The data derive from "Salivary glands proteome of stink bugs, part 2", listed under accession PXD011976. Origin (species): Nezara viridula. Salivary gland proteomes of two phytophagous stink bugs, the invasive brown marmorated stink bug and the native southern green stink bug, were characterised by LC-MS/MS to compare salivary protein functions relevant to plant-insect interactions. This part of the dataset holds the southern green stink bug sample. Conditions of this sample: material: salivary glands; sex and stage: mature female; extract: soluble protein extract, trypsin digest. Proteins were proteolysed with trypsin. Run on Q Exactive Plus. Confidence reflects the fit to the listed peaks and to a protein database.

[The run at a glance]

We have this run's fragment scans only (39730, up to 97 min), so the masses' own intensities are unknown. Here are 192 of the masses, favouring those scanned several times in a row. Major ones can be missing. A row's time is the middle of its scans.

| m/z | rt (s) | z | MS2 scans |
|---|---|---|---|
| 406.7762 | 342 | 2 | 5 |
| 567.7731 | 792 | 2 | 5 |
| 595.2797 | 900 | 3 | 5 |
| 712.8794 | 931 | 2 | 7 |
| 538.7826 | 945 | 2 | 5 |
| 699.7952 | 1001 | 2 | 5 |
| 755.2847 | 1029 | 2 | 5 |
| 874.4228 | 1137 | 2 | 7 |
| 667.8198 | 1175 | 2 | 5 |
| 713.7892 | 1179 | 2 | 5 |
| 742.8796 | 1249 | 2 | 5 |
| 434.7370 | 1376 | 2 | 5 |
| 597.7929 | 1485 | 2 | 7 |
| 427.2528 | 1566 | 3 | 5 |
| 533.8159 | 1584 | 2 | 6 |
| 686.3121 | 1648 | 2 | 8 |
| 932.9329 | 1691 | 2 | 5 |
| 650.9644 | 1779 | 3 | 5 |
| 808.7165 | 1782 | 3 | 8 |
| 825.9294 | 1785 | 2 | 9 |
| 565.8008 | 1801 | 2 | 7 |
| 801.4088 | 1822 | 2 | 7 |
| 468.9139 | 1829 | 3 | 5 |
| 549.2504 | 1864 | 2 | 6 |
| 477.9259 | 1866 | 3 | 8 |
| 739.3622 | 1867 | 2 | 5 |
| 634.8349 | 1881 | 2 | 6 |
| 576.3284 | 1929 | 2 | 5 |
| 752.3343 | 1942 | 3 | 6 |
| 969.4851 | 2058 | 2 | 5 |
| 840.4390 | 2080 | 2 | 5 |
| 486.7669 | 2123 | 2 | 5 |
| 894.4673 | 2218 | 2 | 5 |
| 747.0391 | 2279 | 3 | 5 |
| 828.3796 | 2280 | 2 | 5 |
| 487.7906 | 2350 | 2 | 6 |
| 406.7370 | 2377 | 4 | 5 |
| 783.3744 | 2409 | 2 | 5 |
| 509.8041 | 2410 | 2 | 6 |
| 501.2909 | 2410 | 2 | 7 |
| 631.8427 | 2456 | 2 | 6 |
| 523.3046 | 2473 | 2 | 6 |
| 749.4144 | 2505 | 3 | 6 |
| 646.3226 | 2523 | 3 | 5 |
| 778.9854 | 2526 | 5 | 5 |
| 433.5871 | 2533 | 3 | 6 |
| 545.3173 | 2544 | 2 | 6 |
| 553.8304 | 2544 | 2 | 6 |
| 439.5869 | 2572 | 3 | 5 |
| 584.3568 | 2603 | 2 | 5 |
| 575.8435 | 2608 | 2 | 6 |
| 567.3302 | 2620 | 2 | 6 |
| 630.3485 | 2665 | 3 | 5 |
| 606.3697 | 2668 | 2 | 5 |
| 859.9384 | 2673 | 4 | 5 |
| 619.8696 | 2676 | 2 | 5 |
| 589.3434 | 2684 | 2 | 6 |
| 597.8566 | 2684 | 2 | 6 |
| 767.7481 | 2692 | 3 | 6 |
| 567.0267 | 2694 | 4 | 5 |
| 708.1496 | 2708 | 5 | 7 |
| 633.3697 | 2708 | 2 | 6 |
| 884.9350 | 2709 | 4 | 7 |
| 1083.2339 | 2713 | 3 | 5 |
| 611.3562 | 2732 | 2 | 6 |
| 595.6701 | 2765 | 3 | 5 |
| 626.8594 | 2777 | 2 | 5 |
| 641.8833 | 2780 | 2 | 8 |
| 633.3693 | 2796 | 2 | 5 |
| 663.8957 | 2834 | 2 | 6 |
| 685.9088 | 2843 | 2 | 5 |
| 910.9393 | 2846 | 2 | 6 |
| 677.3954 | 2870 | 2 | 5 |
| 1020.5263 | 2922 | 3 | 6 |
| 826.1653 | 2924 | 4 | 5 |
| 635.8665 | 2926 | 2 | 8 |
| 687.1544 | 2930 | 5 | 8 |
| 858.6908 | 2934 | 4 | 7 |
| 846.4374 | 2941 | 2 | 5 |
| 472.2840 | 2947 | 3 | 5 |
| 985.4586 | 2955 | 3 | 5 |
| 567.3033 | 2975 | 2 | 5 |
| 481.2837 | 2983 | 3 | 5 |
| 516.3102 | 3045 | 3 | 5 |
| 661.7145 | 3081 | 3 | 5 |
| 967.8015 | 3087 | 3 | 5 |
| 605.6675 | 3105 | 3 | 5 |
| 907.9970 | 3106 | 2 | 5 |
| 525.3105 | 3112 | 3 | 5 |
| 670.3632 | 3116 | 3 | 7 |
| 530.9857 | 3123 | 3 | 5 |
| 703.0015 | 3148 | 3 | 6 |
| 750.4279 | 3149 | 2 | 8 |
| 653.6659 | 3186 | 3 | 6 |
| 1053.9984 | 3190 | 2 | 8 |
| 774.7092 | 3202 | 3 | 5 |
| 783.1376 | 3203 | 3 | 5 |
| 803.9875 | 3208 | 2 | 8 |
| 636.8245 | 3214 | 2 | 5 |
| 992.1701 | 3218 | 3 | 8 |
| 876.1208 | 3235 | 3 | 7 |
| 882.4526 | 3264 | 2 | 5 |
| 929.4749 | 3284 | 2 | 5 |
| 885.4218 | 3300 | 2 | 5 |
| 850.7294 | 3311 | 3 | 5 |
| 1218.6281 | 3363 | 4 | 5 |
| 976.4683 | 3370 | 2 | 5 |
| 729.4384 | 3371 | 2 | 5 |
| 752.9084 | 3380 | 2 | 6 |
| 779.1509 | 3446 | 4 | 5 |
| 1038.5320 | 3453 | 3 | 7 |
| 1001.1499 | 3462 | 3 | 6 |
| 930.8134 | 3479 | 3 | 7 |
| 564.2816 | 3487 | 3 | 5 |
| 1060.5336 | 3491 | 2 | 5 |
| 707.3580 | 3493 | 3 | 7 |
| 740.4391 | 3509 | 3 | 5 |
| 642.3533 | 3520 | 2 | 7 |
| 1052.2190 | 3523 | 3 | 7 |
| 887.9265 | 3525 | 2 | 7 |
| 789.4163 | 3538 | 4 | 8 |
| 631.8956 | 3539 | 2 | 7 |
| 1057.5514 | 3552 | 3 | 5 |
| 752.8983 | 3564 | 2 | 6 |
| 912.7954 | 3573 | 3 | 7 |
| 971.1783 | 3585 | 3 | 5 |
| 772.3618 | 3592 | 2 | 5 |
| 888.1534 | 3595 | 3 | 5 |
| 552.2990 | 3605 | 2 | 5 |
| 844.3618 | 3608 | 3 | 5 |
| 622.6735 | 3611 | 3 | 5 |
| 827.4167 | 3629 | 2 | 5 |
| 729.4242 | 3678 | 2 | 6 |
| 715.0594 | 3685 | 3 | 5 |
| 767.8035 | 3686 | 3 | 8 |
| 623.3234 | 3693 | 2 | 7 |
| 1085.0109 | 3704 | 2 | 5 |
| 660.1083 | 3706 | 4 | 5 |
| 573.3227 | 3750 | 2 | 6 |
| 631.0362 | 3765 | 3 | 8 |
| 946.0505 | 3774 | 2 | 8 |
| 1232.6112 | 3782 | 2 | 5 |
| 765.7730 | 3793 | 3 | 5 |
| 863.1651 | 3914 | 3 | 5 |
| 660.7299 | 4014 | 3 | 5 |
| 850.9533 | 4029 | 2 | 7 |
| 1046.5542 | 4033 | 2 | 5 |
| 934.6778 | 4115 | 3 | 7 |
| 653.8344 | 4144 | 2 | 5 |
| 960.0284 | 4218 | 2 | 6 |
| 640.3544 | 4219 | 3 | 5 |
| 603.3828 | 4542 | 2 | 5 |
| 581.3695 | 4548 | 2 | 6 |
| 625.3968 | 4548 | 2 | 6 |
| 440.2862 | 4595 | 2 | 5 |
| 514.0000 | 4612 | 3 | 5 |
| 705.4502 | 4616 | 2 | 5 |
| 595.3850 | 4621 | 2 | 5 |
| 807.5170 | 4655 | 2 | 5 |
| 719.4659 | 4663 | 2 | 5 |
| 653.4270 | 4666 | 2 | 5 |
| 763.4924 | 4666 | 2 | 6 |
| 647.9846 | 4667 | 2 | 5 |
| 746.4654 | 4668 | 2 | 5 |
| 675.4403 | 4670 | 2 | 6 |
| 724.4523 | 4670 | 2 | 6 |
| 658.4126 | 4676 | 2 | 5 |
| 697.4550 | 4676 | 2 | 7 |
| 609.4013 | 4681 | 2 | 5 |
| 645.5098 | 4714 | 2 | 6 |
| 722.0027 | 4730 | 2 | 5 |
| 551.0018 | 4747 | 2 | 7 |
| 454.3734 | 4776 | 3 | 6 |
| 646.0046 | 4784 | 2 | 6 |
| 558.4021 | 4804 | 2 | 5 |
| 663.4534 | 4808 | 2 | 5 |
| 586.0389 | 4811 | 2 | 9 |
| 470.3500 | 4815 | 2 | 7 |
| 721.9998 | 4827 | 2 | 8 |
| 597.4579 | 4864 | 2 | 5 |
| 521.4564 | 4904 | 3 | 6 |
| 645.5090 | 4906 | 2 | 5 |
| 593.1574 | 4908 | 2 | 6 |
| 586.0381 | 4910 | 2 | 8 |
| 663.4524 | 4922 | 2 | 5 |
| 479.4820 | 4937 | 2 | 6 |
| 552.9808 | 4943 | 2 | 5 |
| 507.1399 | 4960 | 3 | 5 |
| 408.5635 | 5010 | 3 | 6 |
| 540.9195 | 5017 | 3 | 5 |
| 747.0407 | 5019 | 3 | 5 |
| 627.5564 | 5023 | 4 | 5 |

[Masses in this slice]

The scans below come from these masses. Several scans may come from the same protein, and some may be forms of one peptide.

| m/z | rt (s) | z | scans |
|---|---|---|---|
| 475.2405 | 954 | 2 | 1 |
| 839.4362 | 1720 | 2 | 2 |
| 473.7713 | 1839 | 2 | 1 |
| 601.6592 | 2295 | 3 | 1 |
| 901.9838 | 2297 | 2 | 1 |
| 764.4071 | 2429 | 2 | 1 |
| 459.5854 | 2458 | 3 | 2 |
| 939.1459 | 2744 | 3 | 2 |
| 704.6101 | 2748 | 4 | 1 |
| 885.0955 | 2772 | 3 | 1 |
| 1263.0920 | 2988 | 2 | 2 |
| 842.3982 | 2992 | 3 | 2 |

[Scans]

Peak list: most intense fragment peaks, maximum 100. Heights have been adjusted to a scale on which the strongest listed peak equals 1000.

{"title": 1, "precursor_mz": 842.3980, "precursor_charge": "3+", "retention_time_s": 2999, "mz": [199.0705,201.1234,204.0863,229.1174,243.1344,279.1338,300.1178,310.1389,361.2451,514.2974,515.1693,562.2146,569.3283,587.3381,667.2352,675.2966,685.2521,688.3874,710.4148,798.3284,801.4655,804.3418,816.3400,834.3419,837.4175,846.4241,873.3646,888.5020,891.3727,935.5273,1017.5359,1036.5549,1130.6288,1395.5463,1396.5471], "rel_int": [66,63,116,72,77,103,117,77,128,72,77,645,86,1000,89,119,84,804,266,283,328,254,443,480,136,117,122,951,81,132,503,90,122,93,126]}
Fragment assignments:
* 199.0705 = b2-H2O
* 201.1234 = internal SL
* 229.1174 = internal DL
* 243.1344 = internal LE
* 300.1178 = internal PSD
* 361.2451 = y3
* 515.1693 = b6-H2O
* 562.2146 = internal PSDFD
* 569.3283 = y5-H2O
* 587.3381 = y5
* 675.2966 = internal PSDFDL
* 688.3874 = y6
* 801.4655 = y7
* 816.3400 = b9-H2O
* 834.3419 = b9
* 837.4175 = y15-H2O 2+
* 846.4241 = y15 2+
* 888.5020 = y8
* 1017.5359 = y9
* 1130.6288 = y10
* 1395.5463 = b14
* 1396.5471 = b14 isotope
Candidate: ESGDGSSTLPSDFDLESLTPETLK
Confidence: fairly confident
Source protein: serine--tRNA ligase (NEZAVI_LOCUS10648, A0A9P0HH46)

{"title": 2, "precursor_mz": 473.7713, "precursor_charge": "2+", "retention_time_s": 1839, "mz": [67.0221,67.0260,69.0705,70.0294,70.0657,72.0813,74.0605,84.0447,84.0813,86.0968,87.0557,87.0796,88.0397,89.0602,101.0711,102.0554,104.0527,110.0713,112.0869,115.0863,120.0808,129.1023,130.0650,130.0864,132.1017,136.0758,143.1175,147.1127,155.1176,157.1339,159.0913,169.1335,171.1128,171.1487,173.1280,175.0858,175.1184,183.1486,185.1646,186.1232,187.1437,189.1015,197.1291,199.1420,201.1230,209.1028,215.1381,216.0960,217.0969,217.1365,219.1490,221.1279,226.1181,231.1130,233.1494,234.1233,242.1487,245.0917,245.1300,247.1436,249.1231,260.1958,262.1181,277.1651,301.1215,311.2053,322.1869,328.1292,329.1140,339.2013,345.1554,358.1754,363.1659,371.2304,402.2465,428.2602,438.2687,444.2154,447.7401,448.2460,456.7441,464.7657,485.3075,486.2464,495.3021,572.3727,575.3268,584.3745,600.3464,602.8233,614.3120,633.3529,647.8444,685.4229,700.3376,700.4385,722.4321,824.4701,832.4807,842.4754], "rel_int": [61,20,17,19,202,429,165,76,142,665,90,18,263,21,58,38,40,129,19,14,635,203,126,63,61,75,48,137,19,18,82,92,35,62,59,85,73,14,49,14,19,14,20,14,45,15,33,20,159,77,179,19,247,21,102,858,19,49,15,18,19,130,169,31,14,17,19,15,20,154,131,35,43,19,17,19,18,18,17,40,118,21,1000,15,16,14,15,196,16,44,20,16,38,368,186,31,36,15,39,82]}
Fragment assignments:
* 70.0657 = Imm-P
* 72.0813 = Imm-V
* 74.0605 = Imm-T
* 84.0447 = Imm-Q-NH3
* 84.0813 = Imm-K-NH3
* 86.0968 = Imm-L/I
* 87.0557 = a1
* 101.0711 = Imm-Q
* 120.0808 = Imm-F
* 129.1023 = y1-H2O
* 130.0864 = y1-NH3
* 147.1127 = y1
* 169.1335 = internal VP-CO
* 173.1280 = internal TV-CO
* 197.1291 = internal VP
* 201.1230 = internal TV
* 221.1279 = internal FT-CO
* 226.1181 = internal PQ
* 231.1130 = internal FT-H2O
* 234.1233 = a2
* 242.1487 = internal QI
* 245.0917 = b2-NH3
* 249.1231 = internal FT
* 260.1958 = y2
* 262.1181 = b2
* 339.2013 = internal PQI
* 345.1554 = b3-H2O
* 363.1659 = b3
* 371.2304 = y3-NH3
* 438.2687 = internal VPQI
* 464.7657 = parent-H2O 2+
* 485.3075 = y4
* 584.3745 = y5
* 685.4229 = y6
Candidate: NFTVPQIK
Confidence: confident
Source protein: serine--tRNA ligase (NEZAVI_LOCUS10648, A0A9P0HH46)

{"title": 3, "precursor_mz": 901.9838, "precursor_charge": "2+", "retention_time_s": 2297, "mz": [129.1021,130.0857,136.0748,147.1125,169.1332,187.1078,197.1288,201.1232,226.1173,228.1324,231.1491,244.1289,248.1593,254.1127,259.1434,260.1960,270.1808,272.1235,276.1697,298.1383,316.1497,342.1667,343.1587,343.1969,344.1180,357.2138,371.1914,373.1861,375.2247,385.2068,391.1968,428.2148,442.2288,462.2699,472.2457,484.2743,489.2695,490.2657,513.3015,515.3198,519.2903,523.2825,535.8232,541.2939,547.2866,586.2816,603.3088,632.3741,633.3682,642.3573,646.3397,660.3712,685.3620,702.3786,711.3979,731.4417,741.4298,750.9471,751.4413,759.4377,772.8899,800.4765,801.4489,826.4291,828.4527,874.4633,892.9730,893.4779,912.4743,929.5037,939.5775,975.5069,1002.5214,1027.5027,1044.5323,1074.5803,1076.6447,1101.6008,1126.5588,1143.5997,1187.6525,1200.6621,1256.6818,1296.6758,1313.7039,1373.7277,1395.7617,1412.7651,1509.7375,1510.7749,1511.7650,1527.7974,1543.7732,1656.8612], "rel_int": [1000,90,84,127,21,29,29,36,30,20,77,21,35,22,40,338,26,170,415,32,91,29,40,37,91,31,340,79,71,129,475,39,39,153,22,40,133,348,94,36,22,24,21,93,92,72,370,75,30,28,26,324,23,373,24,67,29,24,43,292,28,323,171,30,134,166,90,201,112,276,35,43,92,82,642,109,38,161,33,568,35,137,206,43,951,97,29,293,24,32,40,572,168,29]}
Fragment assignments:
* 129.1021 = y1-H2O
* 130.0857 = y1-NH3
* 147.1125 = y1
* 228.1324 = internal QV
* 244.1289 = internal KD
* 259.1434 = b2-NH3
* 260.1960 = y2
* 270.1808 = internal VGL
* 272.1235 = internal DVG
* 276.1697 = b2
* 343.1587 = internal VDQ
* 343.1969 = internal KDV
* 344.1180 = internal NND
* 357.2138 = y3-H2O
* 373.1861 = b3-H2O
* 375.2247 = y3
* 385.2068 = internal DVGL
* 391.1968 = b3
* 442.2288 = internal VDQV
* 462.2699 = a4
* 489.2695 = y4
* 490.2657 = b4
* 519.2903 = a5
* 547.2866 = b5
* 586.2816 = y5-NH3
* 603.3088 = y5
* 632.3741 = a6
* 642.3573 = b6-H2O
* 660.3712 = b6
* 702.3786 = y6
* 731.4417 = a7
* 741.4298 = b7-H2O
* 759.4377 = b7
* 801.4489 = y7
* 828.4527 = y15 2+
* 874.4633 = b8
* 892.9730 = parent-H2O 2+
* 893.4779 = parent-NH3 2+
* 912.4743 = y8-NH3
* 929.5037 = y8
* 1002.5214 = b9
* 1027.5027 = y9-NH3
* 1044.5323 = y9
* 1101.6008 = b10
* 1143.5997 = y10
* 1200.6621 = b11
* 1256.6818 = y11
* 1313.7039 = y12
* 1412.7651 = y13
* 1510.7749 = y14-NH3
* 1527.7974 = y14
* 1543.7732 = b14
* 1656.8612 = b15
Candidate: FKDVGLVDQVVNNDLK
Confidence: confident
Source protein: serine--tRNA ligase (NEZAVI_LOCUS10648, A0A9P0HH46)

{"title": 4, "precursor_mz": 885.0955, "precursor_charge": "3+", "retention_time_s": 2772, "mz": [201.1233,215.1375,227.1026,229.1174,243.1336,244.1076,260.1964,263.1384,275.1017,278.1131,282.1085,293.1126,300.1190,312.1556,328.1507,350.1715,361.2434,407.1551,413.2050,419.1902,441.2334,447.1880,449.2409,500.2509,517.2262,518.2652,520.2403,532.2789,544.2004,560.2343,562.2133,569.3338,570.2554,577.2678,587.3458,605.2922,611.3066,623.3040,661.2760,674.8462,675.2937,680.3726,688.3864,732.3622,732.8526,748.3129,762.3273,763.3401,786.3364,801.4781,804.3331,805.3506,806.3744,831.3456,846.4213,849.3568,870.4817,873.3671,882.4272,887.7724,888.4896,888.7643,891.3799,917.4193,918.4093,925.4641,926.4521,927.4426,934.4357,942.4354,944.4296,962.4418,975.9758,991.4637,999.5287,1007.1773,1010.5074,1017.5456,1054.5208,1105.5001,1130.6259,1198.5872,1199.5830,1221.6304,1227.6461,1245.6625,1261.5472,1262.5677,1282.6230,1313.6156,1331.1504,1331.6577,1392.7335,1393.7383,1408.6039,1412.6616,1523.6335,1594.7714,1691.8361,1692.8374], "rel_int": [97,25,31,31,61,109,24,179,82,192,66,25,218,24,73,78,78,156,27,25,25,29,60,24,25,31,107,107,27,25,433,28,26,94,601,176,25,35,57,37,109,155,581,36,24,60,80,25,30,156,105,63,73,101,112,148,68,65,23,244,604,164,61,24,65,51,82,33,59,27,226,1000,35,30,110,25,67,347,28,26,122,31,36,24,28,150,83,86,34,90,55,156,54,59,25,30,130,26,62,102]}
Relative to scan 1, this peptide measures about 128.09 Da heavier. Recurring here: scan 1's y3, y5, y6, y7, y8, y9, y10 and y15 2+. Shifted by that mass: scan 1's b9 to 962.4418 (b10 here), b14 to 1523.6335 (b15 here).
Fragment assignments:
* 201.1233 = internal SL
* 215.1375 = internal TL
* 227.1026 = internal PE
* 229.1174 = internal DL
* 243.1336 = internal LE
* 260.1964 = y2
* 282.1085 = internal PSD-H2O
* 300.1190 = internal PSD
* 328.1507 = b3-NH3
* 361.2434 = y3
* 413.2050 = internal LPSD
* 441.2334 = internal LTPE
* 447.1880 = internal PSDF
* 517.2262 = b5
* 562.2133 = internal PSDFD
* 569.3338 = y5-H2O
* 587.3458 = y5
* 661.2760 = b7
* 675.2937 = internal PSDFDL
* 688.3864 = y6
* 748.3129 = b8
* 762.3273 = b15 2+
* 801.4781 = y7
* 831.3456 = b9-H2O
* 846.4213 = y15 2+
* 849.3568 = b9
* 870.4817 = y8-H2O
* 888.4896 = y8
* 918.4093 = b18-NH3 2+
* 944.4296 = b10-H2O
* 962.4418 = b10
* 999.5287 = y9-H2O
* 1017.5456 = y9
* 1130.6259 = y10
* 1198.5872 = y23 2+
* 1227.6461 = y11-H2O
* 1245.6625 = y11
* 1261.5472 = b13
* 1392.7335 = y12
* 1393.7383 = y12 isotope
* 1408.6039 = b14
* 1523.6335 = b15
* 1594.7714 = y14
* 1691.8361 = y15
* 1692.8374 = y15 isotope
Candidate: KESGDGSSTLPSDFDLESLTPETLK
Confidence: confident
Source protein: serine--tRNA ligase (NEZAVI_LOCUS10648, A0A9P0HH46)

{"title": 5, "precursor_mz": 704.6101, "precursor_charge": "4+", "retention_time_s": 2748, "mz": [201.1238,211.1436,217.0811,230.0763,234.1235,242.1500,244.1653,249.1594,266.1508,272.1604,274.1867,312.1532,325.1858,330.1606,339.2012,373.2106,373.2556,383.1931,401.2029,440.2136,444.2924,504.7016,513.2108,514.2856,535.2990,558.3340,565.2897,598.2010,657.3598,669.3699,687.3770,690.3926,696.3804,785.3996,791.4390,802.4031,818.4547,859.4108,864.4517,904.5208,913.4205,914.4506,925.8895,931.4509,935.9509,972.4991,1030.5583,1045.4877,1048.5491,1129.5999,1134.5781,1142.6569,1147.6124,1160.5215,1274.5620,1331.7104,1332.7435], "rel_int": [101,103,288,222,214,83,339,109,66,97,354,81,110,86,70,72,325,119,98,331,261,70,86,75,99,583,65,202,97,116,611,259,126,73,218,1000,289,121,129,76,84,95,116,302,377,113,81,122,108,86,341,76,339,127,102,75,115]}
Fragment assignments:
* 201.1238 = internal LS
* 211.1436 = internal PI
* 217.0811 = internal SE
* 230.0763 = internal ND
* 244.1653 = a3
* 272.1604 = b3
* 274.1867 = y2
* 325.1858 = internal PIN
* 373.2106 = a4
* 373.2556 = y3
* 383.1931 = b4-H2O
* 401.2029 = b4
* 440.2136 = internal PIND
* 444.2924 = y4
* 514.2856 = b5
* 558.3340 = y5
* 657.3598 = b13-H2O 2+
* 669.3699 = y6-H2O
* 687.3770 = y6
* 802.4031 = y7
* 931.4509 = y8
* 1030.5583 = b10-H2O
* 1045.4877 = y9
* 1160.5215 = y10
* 1274.5620 = y11
Candidate: ALSELGNLLHPSVPINDNEDENAVVR
Confidence: confident
Source protein: serine--tRNA ligase (NEZAVI_LOCUS10648, A0A9P0HH46)

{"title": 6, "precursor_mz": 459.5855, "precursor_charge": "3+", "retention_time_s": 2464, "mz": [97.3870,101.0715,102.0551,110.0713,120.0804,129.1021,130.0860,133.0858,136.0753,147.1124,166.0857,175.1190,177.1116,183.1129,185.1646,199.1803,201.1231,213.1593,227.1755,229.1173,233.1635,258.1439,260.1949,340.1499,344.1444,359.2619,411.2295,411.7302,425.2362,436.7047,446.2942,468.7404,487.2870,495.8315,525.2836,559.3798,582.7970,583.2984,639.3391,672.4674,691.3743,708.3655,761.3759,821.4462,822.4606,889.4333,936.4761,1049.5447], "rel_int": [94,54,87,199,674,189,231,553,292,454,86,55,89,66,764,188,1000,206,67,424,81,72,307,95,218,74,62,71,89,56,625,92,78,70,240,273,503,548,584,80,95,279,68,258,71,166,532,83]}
Fragment assignments:
* 102.0551 = Imm-E
* 120.0804 = Imm-F
* 129.1021 = y1-H2O
* 130.0860 = y1-NH3
* 147.1124 = y1
* 185.1646 = a2
* 201.1231 = internal LD-CO
* 213.1593 = b2
* 229.1173 = internal LD
* 258.1439 = y2-H2O
* 344.1444 = internal DLD
* 411.2295 = y6 2+
* 468.7404 = y7 2+
* 525.2836 = y8 2+
* 582.7970 = y9 2+
* 583.2984 = y9 2+ isotope
* 639.3391 = y10 2+
* 708.3655 = y5
* 821.4462 = y6
* 936.4761 = y7
Candidate: VLDLDLFREEK
Confidence: confident
Source protein: serine--tRNA ligase (NEZAVI_LOCUS10648, A0A9P0HH46)

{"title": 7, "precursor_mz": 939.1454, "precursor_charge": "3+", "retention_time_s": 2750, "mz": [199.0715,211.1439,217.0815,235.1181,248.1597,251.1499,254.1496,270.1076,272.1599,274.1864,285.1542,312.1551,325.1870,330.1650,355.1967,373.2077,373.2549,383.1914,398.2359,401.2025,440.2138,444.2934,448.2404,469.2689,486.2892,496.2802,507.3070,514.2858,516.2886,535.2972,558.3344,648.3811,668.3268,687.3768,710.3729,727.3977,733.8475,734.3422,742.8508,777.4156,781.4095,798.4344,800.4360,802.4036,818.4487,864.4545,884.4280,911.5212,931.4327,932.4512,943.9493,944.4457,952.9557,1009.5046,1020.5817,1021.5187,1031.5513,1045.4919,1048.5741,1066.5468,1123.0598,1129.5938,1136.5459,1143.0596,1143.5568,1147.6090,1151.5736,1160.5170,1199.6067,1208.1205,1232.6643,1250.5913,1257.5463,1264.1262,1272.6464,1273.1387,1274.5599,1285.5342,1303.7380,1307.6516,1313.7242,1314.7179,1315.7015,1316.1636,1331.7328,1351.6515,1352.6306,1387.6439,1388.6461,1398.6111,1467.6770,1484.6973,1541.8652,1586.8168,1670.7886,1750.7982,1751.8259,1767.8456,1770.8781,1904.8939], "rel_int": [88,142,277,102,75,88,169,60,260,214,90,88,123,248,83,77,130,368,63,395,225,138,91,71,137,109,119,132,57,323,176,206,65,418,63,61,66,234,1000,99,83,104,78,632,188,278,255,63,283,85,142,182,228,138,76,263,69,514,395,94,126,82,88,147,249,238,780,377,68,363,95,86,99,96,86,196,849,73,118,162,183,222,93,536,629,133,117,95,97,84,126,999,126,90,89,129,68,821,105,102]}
Same neutral mass as scan 5, in a different charge state and at about the same time. Recurring here: scan 5's y3, y4, y5, y6, y7, y9, y10 and y11.
Fragment assignments:
* 199.0715 = internal SE-H2O
* 211.1439 = internal PI
* 217.0815 = internal SE
* 235.1181 = internal HP
* 251.1499 = internal LH
* 254.1496 = b3-H2O
* 272.1599 = b3
* 274.1864 = y2
* 285.1542 = internal LGN
* 312.1551 = internal LSE-H2O
* 325.1870 = internal PIN
* 330.1650 = internal LSE
* 373.2077 = a4
* 373.2549 = y3
* 383.1914 = b4-H2O
* 398.2359 = internal LGNL
* 401.2025 = b4
* 440.2138 = internal PIND
* 444.2934 = y4
* 486.2892 = a5
* 496.2802 = b5-H2O
* 514.2858 = b5
* 558.3344 = y5
* 668.3268 = b7-NH3
* 687.3768 = y6
* 733.8475 = y13-H2O 2+
* 734.3422 = y13-NH3 2+
* 742.8508 = y13 2+
* 781.4095 = b8-NH3
* 798.4344 = b8
* 802.4036 = y7
* 884.4280 = y16 2+
* 911.5212 = b9
* 943.9493 = y17-H2O 2+
* 944.4457 = y17-NH3 2+
* 952.9557 = y17 2+
* 1009.5046 = y18 2+
* 1020.5817 = a10
* 1031.5513 = b10-NH3
* 1045.4919 = y9
* 1048.5741 = b10
* 1123.0598 = y20 2+
* 1143.0596 = y21-NH3 2+
* 1143.5568 = y21-NH3 2+ isotope
* 1151.5736 = y21 2+
* 1160.5170 = y10
* 1199.6067 = y22-NH3 2+
* 1208.1205 = y22 2+
* 1232.6643 = b12
* 1264.1262 = y23-NH3 2+
* 1272.6464 = y23 2+
* 1273.1387 = y23 2+ isotope
* 1274.5599 = y11
* 1303.7380 = a13
* 1313.7242 = b13-H2O
* 1314.7179 = b13-H2O isotope
* 1316.1636 = y24 2+
* 1331.7328 = b13
* 1387.6439 = y12
* 1388.6461 = y12 isotope
* 1467.6770 = y13-NH3
* 1484.6973 = y13
* 1541.8652 = b15
* 1670.7886 = y15
* 1767.8456 = y16
* 1904.8939 = y17
Candidate: ALSELGNLLHPSVPINDNEDENAVVR
Confidence: confident
Source protein: serine--tRNA ligase (NEZAVI_LOCUS10648, A0A9P0HH46)

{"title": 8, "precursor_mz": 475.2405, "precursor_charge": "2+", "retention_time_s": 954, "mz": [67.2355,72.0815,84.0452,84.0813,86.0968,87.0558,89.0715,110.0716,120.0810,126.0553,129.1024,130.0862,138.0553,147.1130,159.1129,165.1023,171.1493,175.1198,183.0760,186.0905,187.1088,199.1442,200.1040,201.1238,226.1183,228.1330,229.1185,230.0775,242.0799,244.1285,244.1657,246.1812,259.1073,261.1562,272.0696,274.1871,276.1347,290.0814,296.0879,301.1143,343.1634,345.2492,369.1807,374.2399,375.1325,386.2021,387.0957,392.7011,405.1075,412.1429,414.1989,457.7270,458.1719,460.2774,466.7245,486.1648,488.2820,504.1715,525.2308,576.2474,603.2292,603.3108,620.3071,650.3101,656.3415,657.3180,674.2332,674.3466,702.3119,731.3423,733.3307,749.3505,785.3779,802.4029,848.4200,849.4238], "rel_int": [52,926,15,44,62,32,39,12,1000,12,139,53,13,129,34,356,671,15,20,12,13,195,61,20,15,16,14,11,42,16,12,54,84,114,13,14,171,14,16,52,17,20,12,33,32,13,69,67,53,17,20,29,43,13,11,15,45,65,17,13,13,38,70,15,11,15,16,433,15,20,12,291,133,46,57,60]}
Fragment assignments:
* 84.0452 = Imm-Q-NH3
* 84.0813 = Imm-K-NH3
* 86.0968 = Imm-L/I
* 87.0558 = Imm-N
* 120.0810 = Imm-F
* 129.1024 = y1-H2O
* 130.0862 = y1-NH3
* 147.1130 = y1
* 244.1285 = y2-NH3
* 259.1073 = b2-NH3
* 261.1562 = y2
* 276.1347 = b2
* 301.1143 = internal ADN
* 343.1634 = internal DNL
* 374.2399 = y3
* 392.7011 = y7-H2O 2+
* 414.1989 = internal ADNL
* 466.7245 = parent-NH3 2+
* 488.2820 = y4
* 576.2474 = b5
* 603.3108 = y5
* 656.3415 = y6-H2O
* 657.3180 = y6-NH3
* 674.3466 = y6
* 785.3779 = y7-NH3
* 802.4029 = y7
Candidate: FQADNLNK
Confidence: confident
Source protein: serine--tRNA ligase (NEZAVI_LOCUS10648, A0A9P0HH46)

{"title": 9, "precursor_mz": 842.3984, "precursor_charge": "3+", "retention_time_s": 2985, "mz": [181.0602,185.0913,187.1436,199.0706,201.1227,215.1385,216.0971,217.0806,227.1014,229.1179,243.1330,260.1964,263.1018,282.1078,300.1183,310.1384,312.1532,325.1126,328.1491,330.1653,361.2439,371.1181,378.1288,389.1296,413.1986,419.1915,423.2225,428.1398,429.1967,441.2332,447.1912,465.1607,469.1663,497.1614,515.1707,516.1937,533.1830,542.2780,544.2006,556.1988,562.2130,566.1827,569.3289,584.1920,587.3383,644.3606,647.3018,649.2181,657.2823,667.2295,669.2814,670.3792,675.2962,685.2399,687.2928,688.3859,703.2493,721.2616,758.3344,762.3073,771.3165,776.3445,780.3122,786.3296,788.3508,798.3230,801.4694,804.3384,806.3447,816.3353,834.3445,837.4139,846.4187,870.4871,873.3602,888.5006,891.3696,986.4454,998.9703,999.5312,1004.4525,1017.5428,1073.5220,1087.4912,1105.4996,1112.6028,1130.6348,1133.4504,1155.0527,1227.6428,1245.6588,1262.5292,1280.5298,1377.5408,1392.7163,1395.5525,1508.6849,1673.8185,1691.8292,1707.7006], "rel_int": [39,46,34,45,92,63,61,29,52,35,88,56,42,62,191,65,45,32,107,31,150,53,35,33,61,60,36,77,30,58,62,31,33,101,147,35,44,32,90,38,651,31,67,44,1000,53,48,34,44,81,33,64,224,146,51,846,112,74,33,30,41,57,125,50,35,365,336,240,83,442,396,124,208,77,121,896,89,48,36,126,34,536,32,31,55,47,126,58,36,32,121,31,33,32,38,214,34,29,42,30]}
Same precursor as scan 1 and at about the same time. Shared peaks include scan 1's y3, y5, y6, y7, y8, y9, y10 and y15 2+.
Fragment assignments:
* 185.0913 = internal PS
* 187.1436 = internal TL-CO
* 199.0706 = b2-H2O
* 201.1227 = internal SL
* 215.1385 = internal TL
* 217.0806 = b2
* 227.1014 = internal PE
* 229.1179 = internal DL
* 243.1330 = internal LE
* 260.1964 = y2
* 263.1018 = internal DF
* 282.1078 = internal PSD-H2O
* 300.1183 = internal PSD
* 310.1384 = internal TPE-H2O
* 312.1532 = internal LES-H2O
* 328.1491 = internal TPE
* 330.1653 = internal LES
* 361.2439 = y3
* 371.1181 = b4-H2O
* 378.1288 = internal DFD
* 389.1296 = b4
* 413.1986 = internal LPSD
* 428.1398 = b5-H2O
* 429.1967 = internal TPET
* 441.2332 = internal LTPE
* 465.1607 = internal SDFD
* 515.1707 = b6-H2O
* 533.1830 = b6
* 562.2130 = internal PSDFD
* 569.3289 = y5-H2O
* 587.3383 = y5
* 670.3792 = y6-H2O
* 675.2962 = internal PSDFDL
* 688.3859 = y6
* 703.2493 = b8-H2O
* 721.2616 = b8
* 801.4694 = y7
* 806.3447 = a9
* 816.3353 = b9-H2O
* 834.3445 = b9
* 837.4139 = y15-H2O 2+
* 846.4187 = y15 2+
* 870.4871 = y8-H2O
* 888.5006 = y8
* 999.5312 = y9-H2O
* 1017.5428 = y9
* 1130.6348 = y10
* 1133.4504 = b12
* 1155.0527 = y22 2+
* 1227.6428 = y11-H2O
* 1245.6588 = y11
* 1280.5298 = b13
* 1377.5408 = b14-H2O
* 1392.7163 = y12
* 1395.5525 = b14
* 1673.8185 = y15-H2O
* 1691.8292 = y15
Candidate: ESGDGSSTLPSDFDLESLTPETLK
Confidence: confident
Source protein: serine--tRNA ligase (NEZAVI_LOCUS10648, A0A9P0HH46)

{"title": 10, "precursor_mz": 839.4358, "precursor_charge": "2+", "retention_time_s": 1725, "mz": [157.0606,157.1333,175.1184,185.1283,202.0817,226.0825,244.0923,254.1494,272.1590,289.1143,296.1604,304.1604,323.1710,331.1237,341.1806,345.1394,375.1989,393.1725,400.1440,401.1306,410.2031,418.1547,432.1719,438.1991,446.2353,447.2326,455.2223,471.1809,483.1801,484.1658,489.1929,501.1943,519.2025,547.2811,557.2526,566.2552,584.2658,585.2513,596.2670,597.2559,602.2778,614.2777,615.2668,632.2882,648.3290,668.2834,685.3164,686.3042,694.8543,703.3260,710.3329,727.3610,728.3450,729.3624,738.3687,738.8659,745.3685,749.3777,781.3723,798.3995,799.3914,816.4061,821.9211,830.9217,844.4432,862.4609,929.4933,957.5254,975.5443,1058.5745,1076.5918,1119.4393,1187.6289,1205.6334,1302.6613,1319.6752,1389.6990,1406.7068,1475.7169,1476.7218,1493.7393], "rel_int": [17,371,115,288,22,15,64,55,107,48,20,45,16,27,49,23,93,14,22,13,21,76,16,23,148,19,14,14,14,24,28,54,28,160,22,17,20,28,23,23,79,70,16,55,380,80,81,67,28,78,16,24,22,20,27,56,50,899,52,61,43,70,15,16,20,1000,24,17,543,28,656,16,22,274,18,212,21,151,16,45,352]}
Fragment assignments:
* 157.1333 = a2
* 175.1184 = y1
* 185.1283 = b2
* 202.0817 = internal SN
* 226.0825 = internal NE-H2O
* 244.0923 = internal NE
* 254.1494 = b3-H2O
* 272.1590 = b3
* 289.1143 = internal SSN
* 304.1604 = y2
* 331.1237 = internal SNE
* 341.1806 = b4-H2O
* 345.1394 = internal NET
* 375.1989 = y3
* 418.1547 = internal SSNE
* 432.1719 = internal SNET
* 446.2353 = y4
* 455.2223 = b5-H2O
* 547.2811 = y5
* 584.2658 = b6-H2O
* 585.2513 = b6-NH3
* 602.2778 = b6
* 648.3290 = y6
* 685.3164 = b7-H2O
* 686.3042 = b7-NH3
* 694.8543 = y13-H2O 2+
* 703.3260 = b7
* 738.3687 = y14-H2O 2+
* 738.8659 = y14-NH3 2+
* 749.3777 = y7
* 798.3995 = b8-H2O
* 816.4061 = b8
* 830.9217 = parent-NH3 2+
* 844.4432 = y8-H2O
* 862.4609 = y8
* 929.4933 = b9
* 957.5254 = y9-H2O
* 975.5443 = y9
* 1058.5745 = y10-H2O
* 1076.5918 = y10
* 1187.6289 = y11-H2O
* 1205.6334 = y11
* 1302.6613 = y12-NH3
* 1319.6752 = y12
* 1406.7068 = y13
* 1475.7169 = y14-H2O
* 1476.7218 = y14-NH3
* 1493.7393 = y14
Candidate: AISSNETLLTTTAAER
Confidence: confident
Source protein: serine--tRNA ligase (NEZAVI_LOCUS10648, A0A9P0HH46)

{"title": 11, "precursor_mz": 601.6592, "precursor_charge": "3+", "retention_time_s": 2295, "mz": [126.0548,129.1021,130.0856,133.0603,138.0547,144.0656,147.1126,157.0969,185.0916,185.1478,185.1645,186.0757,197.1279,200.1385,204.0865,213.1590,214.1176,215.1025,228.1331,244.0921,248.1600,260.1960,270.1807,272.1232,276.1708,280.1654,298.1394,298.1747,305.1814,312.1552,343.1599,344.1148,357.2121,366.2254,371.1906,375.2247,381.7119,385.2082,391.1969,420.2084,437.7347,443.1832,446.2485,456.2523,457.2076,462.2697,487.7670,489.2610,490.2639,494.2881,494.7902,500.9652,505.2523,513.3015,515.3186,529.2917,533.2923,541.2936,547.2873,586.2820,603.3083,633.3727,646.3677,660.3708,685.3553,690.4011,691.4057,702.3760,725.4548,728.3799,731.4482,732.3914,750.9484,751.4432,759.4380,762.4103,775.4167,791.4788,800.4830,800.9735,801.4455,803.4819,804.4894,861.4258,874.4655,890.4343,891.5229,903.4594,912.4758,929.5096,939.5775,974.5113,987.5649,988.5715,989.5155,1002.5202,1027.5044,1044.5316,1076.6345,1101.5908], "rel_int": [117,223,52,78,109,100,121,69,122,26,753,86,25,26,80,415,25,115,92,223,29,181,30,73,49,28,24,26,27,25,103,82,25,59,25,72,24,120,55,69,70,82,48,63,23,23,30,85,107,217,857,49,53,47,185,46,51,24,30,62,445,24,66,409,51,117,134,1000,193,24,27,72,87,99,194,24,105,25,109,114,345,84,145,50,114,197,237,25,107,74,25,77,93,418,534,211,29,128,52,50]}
Same neutral mass as scan 3, at another charge and at about the same time. The peaks in common include that scan's y2, y3, y4, y5, y6, y7, y8 and y9.
Fragment assignments:
* 129.1021 = y1-H2O
* 130.0856 = y1-NH3
* 147.1126 = y1
* 260.1960 = y2
* 270.1807 = internal VGL
* 272.1232 = internal DVG
* 276.1708 = b2
* 343.1599 = internal VDQ
* 357.2121 = y3-H2O
* 375.2247 = y3
* 385.2082 = internal DVGL
* 391.1969 = b3
* 437.7347 = b8 2+
* 456.2523 = y8-H2O 2+
* 462.2697 = a4
* 489.2610 = y4
* 490.2639 = b4
* 547.2873 = b5
* 586.2820 = y5-NH3
* 603.3083 = y5
* 660.3708 = b6
* 685.3553 = y6-NH3
* 702.3760 = y6
* 731.4482 = a7
* 759.4380 = b7
* 801.4455 = y7
* 874.4655 = b8
* 912.4758 = y8-NH3
* 929.5096 = y8
* 1002.5202 = b9
* 1027.5044 = y9-NH3
* 1044.5316 = y9
* 1101.5908 = b10
Candidate: FKDVGLVDQVVNNDLK
Confidence: confident
Source protein: serine--tRNA ligase (NEZAVI_LOCUS10648, A0A9P0HH46)

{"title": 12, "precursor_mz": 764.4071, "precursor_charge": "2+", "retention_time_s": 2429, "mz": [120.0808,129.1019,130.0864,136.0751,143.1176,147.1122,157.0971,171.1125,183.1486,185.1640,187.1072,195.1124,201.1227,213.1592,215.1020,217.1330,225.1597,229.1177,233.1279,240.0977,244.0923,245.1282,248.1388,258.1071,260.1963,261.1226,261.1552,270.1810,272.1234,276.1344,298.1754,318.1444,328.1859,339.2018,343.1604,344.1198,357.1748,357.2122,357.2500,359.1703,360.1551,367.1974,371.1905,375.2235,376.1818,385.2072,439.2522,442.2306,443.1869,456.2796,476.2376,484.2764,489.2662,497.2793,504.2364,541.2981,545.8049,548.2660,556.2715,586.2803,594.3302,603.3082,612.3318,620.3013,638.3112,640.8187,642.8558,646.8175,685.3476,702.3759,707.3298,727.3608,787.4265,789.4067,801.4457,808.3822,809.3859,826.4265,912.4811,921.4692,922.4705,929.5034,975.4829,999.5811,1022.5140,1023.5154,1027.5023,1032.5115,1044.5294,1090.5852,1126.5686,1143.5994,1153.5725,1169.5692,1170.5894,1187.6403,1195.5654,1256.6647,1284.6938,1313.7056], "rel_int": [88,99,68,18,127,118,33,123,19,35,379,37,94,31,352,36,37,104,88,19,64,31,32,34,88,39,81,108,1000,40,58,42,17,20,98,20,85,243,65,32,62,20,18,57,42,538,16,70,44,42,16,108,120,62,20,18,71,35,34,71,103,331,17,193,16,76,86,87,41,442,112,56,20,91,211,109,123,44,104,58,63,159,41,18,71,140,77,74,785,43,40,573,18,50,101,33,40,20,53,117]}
Against scan 3, this peptide measures about 275.15 Da lighter. Shared peaks include scan 3's y4, y5, y6, y7, y8, y9, y10 and y12. Shifted by that mass: scan 3's b6 to 385.2072 (b4 here), b7 to 484.2764 (b5 here), b9 to 727.3608 (b7 here).
Fragment assignments:
* 129.1019 = y1-H2O
* 130.0864 = y1-NH3
* 143.1176 = internal GL-CO
* 147.1122 = y1
* 157.0971 = internal VG
* 171.1125 = internal GL
* 185.1640 = internal LV-CO
* 187.1072 = a2
* 213.1592 = internal LV
* 215.1020 = b2
* 244.0923 = internal DQ
* 260.1963 = y2
* 270.1810 = internal VGL
* 272.1234 = b3
* 328.1859 = internal LVD
* 343.1604 = internal VDQ
* 344.1198 = internal NND
* 357.2122 = y3-H2O
* 367.1974 = b4-H2O
* 375.2235 = y3
* 385.2072 = b4
* 442.2306 = internal VDQV
* 443.1869 = internal VNND
* 456.2796 = a5
* 484.2764 = b5
* 489.2662 = y4
* 586.2803 = y5-NH3
* 603.3082 = y5
* 685.3476 = y6-NH3
* 702.3759 = y6
* 727.3608 = b7
* 801.4457 = y7
* 826.4265 = b8
* 912.4811 = y8-NH3
* 929.5034 = y8
* 1022.5140 = b10-NH3
* 1027.5023 = y9-NH3
* 1044.5294 = y9
* 1126.5686 = y10-NH3
* 1143.5994 = y10
* 1153.5725 = b11
* 1313.7056 = y12
Candidate: DVGLVDQVVNNDLK
Confidence: confident
Source protein: serine--tRNA ligase (NEZAVI_LOCUS10648, A0A9P0HH46)
Probably mixed in: VEQFTLTSPFDNK/2 at m/z 763.38, with b2 229.1177, y2 261.1552, b3 357.1748, y3 376.1818, y5 620.3013, y6 707.3298, y7 808.3822, y8 921.4692

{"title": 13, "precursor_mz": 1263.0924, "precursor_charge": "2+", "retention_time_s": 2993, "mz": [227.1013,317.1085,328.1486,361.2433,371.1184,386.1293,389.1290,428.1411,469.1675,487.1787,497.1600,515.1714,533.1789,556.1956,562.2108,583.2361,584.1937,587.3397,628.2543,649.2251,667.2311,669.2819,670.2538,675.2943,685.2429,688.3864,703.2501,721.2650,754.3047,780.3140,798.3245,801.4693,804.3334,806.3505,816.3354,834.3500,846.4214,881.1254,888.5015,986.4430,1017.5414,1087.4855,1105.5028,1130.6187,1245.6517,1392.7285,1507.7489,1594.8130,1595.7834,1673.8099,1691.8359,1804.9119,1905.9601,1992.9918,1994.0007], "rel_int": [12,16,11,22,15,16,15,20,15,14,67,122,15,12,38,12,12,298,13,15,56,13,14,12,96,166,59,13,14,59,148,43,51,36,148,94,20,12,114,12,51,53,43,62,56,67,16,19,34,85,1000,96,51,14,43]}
The same neutral mass as scan 1, at another charge and at about the same time. Recurring here: that scan's y3, y5, y6, y7, y8, y9, y10 and y15 2+.
Fragment assignments:
* 227.1013 = internal PE
* 317.1085 = internal SGDG
* 328.1486 = internal TPE
* 361.2433 = y3
* 371.1184 = b4-H2O
* 389.1290 = b4
* 428.1411 = b5-H2O
* 515.1714 = b6-H2O
* 533.1789 = b6
* 562.2108 = internal PSDFD
* 587.3397 = y5
* 675.2943 = internal PSDFDL
* 688.3864 = y6
* 703.2501 = b8-H2O
* 721.2650 = b8
* 801.4693 = y7
* 806.3505 = a9
* 816.3354 = b9-H2O
* 834.3500 = b9
* 846.4214 = y15 2+
* 888.5015 = y8
* 1017.5414 = y9
* 1130.6187 = y10
* 1245.6517 = y11
* 1392.7285 = y12
* 1507.7489 = y13
* 1673.8099 = y15-H2O
* 1691.8359 = y15
* 1804.9119 = y16
* 1905.9601 = y17
* 1992.9918 = y18
Candidate: ESGDGSSTLPSDFDLESLTPETLK
Confidence: confident
Source protein: serine--tRNA ligase (NEZAVI_LOCUS10648, A0A9P0HH46)

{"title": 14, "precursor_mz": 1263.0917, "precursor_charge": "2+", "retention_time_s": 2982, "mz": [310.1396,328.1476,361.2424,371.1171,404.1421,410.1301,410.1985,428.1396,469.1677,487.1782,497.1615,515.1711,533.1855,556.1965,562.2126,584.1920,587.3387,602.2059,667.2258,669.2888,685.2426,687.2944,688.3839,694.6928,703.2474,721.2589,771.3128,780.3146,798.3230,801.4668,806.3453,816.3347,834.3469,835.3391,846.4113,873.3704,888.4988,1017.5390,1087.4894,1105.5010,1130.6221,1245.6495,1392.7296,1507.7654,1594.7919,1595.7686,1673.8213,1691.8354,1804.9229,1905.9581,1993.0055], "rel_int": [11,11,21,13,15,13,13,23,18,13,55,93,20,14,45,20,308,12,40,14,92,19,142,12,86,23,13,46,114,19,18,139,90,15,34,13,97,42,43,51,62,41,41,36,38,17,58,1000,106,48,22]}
Same precursor as scan 13 and at about the same time. The peaks in common include scan 13's y11, y12, y13, y15, y15 2+, y16, y17 and y18.
Fragment assignments:
* 310.1396 = internal TPE-H2O
* 328.1476 = internal TPE
* 361.2424 = y3
* 371.1171 = b4-H2O
* 428.1396 = b5-H2O
* 515.1711 = b6-H2O
* 533.1855 = b6
* 562.2126 = internal PSDFD
* 587.3387 = y5
* 602.2059 = b7-H2O
* 688.3839 = y6
* 703.2474 = b8-H2O
* 721.2589 = b8
* 801.4668 = y7
* 806.3453 = a9
* 816.3347 = b9-H2O
* 834.3469 = b9
* 846.4113 = y15 2+
* 888.4988 = y8
* 1017.5390 = y9
* 1130.6221 = y10
* 1245.6495 = y11
* 1392.7296 = y12
* 1507.7654 = y13
* 1594.7919 = y14
* 1673.8213 = y15-H2O
* 1691.8354 = y15
* 1804.9229 = y16
* 1905.9581 = y17
* 1993.0055 = y18
Candidate: ESGDGSSTLPSDFDLESLTPETLK
Confidence: confident
Source protein: serine--tRNA ligase (NEZAVI_LOCUS10648, A0A9P0HH46)

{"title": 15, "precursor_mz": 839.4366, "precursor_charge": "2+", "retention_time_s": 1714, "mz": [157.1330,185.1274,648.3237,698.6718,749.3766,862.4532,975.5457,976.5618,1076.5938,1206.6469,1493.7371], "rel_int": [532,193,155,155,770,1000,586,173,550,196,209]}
The same precursor as scan 10 and at about the same time. The peaks in common include scan 10's b2, y6, y7, y8, y9, y10 and y14.
Fragment assignments:
* 157.1330 = a2
* 185.1274 = b2
* 648.3237 = y6
* 749.3766 = y7
* 862.4532 = y8
* 975.5457 = y9
* 1076.5938 = y10
* 1493.7371 = y14
Candidate: AISSNETLLTTTAAER
Confidence: fairly confident
Source protein: serine--tRNA ligase (NEZAVI_LOCUS10648, A0A9P0HH46)

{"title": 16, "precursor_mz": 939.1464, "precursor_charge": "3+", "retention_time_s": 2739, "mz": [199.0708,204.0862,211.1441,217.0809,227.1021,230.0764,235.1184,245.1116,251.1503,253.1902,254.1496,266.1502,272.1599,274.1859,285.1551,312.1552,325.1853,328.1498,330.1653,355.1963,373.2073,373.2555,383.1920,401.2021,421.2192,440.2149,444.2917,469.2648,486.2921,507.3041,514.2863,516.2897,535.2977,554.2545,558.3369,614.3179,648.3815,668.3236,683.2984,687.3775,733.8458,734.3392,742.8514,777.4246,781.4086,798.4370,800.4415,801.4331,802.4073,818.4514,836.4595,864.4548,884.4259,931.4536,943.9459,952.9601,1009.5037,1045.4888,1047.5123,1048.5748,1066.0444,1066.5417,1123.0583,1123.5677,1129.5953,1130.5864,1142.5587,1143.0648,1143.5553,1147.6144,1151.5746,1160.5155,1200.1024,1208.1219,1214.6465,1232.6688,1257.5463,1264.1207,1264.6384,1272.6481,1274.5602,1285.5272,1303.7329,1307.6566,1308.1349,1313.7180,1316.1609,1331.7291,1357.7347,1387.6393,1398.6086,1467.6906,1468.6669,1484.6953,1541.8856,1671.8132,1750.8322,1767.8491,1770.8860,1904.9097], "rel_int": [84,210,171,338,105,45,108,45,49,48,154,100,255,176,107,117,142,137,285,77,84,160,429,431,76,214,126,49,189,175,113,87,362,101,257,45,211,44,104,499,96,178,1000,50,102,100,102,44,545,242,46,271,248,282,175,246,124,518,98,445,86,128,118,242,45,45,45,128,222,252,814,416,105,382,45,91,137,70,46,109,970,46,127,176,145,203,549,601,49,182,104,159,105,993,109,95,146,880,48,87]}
The same precursor as scan 7 and at about the same time. Shared peaks include scan 7's y17, y17 2+, y18 2+, y20 2+, y21 2+, y22 2+, y23 2+ and y24 2+.
Fragment assignments:
* 199.0708 = internal SE-H2O
* 211.1441 = internal PI
* 217.0809 = internal SE
* 230.0764 = internal ND
* 235.1184 = internal HP
* 251.1503 = internal LH
* 254.1496 = b3-H2O
* 272.1599 = b3
* 274.1859 = y2
* 285.1551 = internal LGN
* 312.1552 = internal LSE-H2O
* 325.1853 = internal PIN
* 330.1653 = internal LSE
* 373.2073 = a4
* 373.2555 = y3
* 383.1920 = b4-H2O
* 401.2021 = b4
* 421.2192 = internal HPSV
* 440.2149 = internal PIND
* 444.2917 = y4
* 486.2921 = a5
* 514.2863 = b5
* 554.2545 = internal PINDN
* 558.3369 = y5
* 668.3236 = b7-NH3
* 683.2984 = internal PINDNE
* 687.3775 = y6
* 733.8458 = y13-H2O 2+
* 734.3392 = y13-NH3 2+
* 742.8514 = y13 2+
* 781.4086 = b8-NH3
* 798.4370 = b8
* 802.4073 = y7
* 884.4259 = y16 2+
* 931.4536 = y8
* 943.9459 = y17-H2O 2+
* 952.9601 = y17 2+
* 1009.5037 = y18 2+
* 1045.4888 = y9
* 1048.5748 = b10
* 1066.0444 = y19 2+
* 1066.5417 = y19 2+ isotope
* 1123.0583 = y20 2+
* 1123.5677 = y20 2+ isotope
* 1142.5587 = y21-H2O 2+
* 1143.0648 = y21-NH3 2+
* 1151.5746 = y21 2+
* 1160.5155 = y10
* 1208.1219 = y22 2+
* 1214.6465 = b12-H2O
* 1232.6688 = b12
* 1257.5463 = y11-NH3
* 1264.1207 = y23-NH3 2+
* 1272.6481 = y23 2+
* 1274.5602 = y11
* 1303.7329 = a13
* 1307.6566 = y24-NH3 2+
* 1313.7180 = b13-H2O
* 1316.1609 = y24 2+
* 1331.7291 = b13
* 1387.6393 = y12
* 1467.6906 = y13-NH3
* 1484.6953 = y13
* 1541.8856 = b15
* 1750.8322 = y16-NH3
* 1767.8491 = y16
* 1904.9097 = y17
Candidate: ALSELGNLLHPSVPINDNEDENAVVR
Confidence: confident
Source protein: serine--tRNA ligase (NEZAVI_LOCUS10648, A0A9P0HH46)

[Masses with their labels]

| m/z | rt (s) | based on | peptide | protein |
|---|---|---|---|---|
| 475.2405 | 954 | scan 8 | FQADNLNK | serine--tRNA ligase (A0A9P0HH46) |
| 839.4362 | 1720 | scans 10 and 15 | AISSNETLLTTTAAER | serine--tRNA ligase (A0A9P0HH46) |
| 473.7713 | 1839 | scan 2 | NFTVPQIK | serine--tRNA ligase (A0A9P0HH46) |
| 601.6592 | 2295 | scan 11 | FKDVGLVDQVVNNDLK | serine--tRNA ligase (A0A9P0HH46) |
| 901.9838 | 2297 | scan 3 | FKDVGLVDQVVNNDLK | serine--tRNA ligase (A0A9P0HH46) |
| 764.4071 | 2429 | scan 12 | DVGLVDQVVNNDLK | serine--tRNA ligase (A0A9P0HH46) |
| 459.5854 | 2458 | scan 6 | VLDLDLFREEK | serine--tRNA ligase (A0A9P0HH46) |
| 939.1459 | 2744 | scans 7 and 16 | ALSELGNLLHPSVPINDNEDENAVVR | serine--tRNA ligase (A0A9P0HH46) |
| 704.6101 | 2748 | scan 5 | ALSELGNLLHPSVPINDNEDENAVVR | serine--tRNA ligase (A0A9P0HH46) |
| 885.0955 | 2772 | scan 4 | KESGDGSSTLPSDFDLESLTPETLK | serine--tRNA ligase (A0A9P0HH46) |
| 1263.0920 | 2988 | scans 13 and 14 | ESGDGSSTLPSDFDLESLTPETLK | serine--tRNA ligase (A0A9P0HH46) |
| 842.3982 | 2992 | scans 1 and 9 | ESGDGSSTLPSDFDLESLTPETLK | serine--tRNA ligase (A0A9P0HH46) |

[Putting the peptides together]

- Scans 1, 2, 3, 4, 5, 6, 7, 8, 9, 10, 11, 12, 13, 14, 15 and 16: 9 peptides of serine--tRNA ligase (NEZAVI_LOCUS10648, A0A9P0HH46). These scans cover residues 2-12, 27-42, 48-55, 159-191, 200-215 and 218-243 of its 578 residues.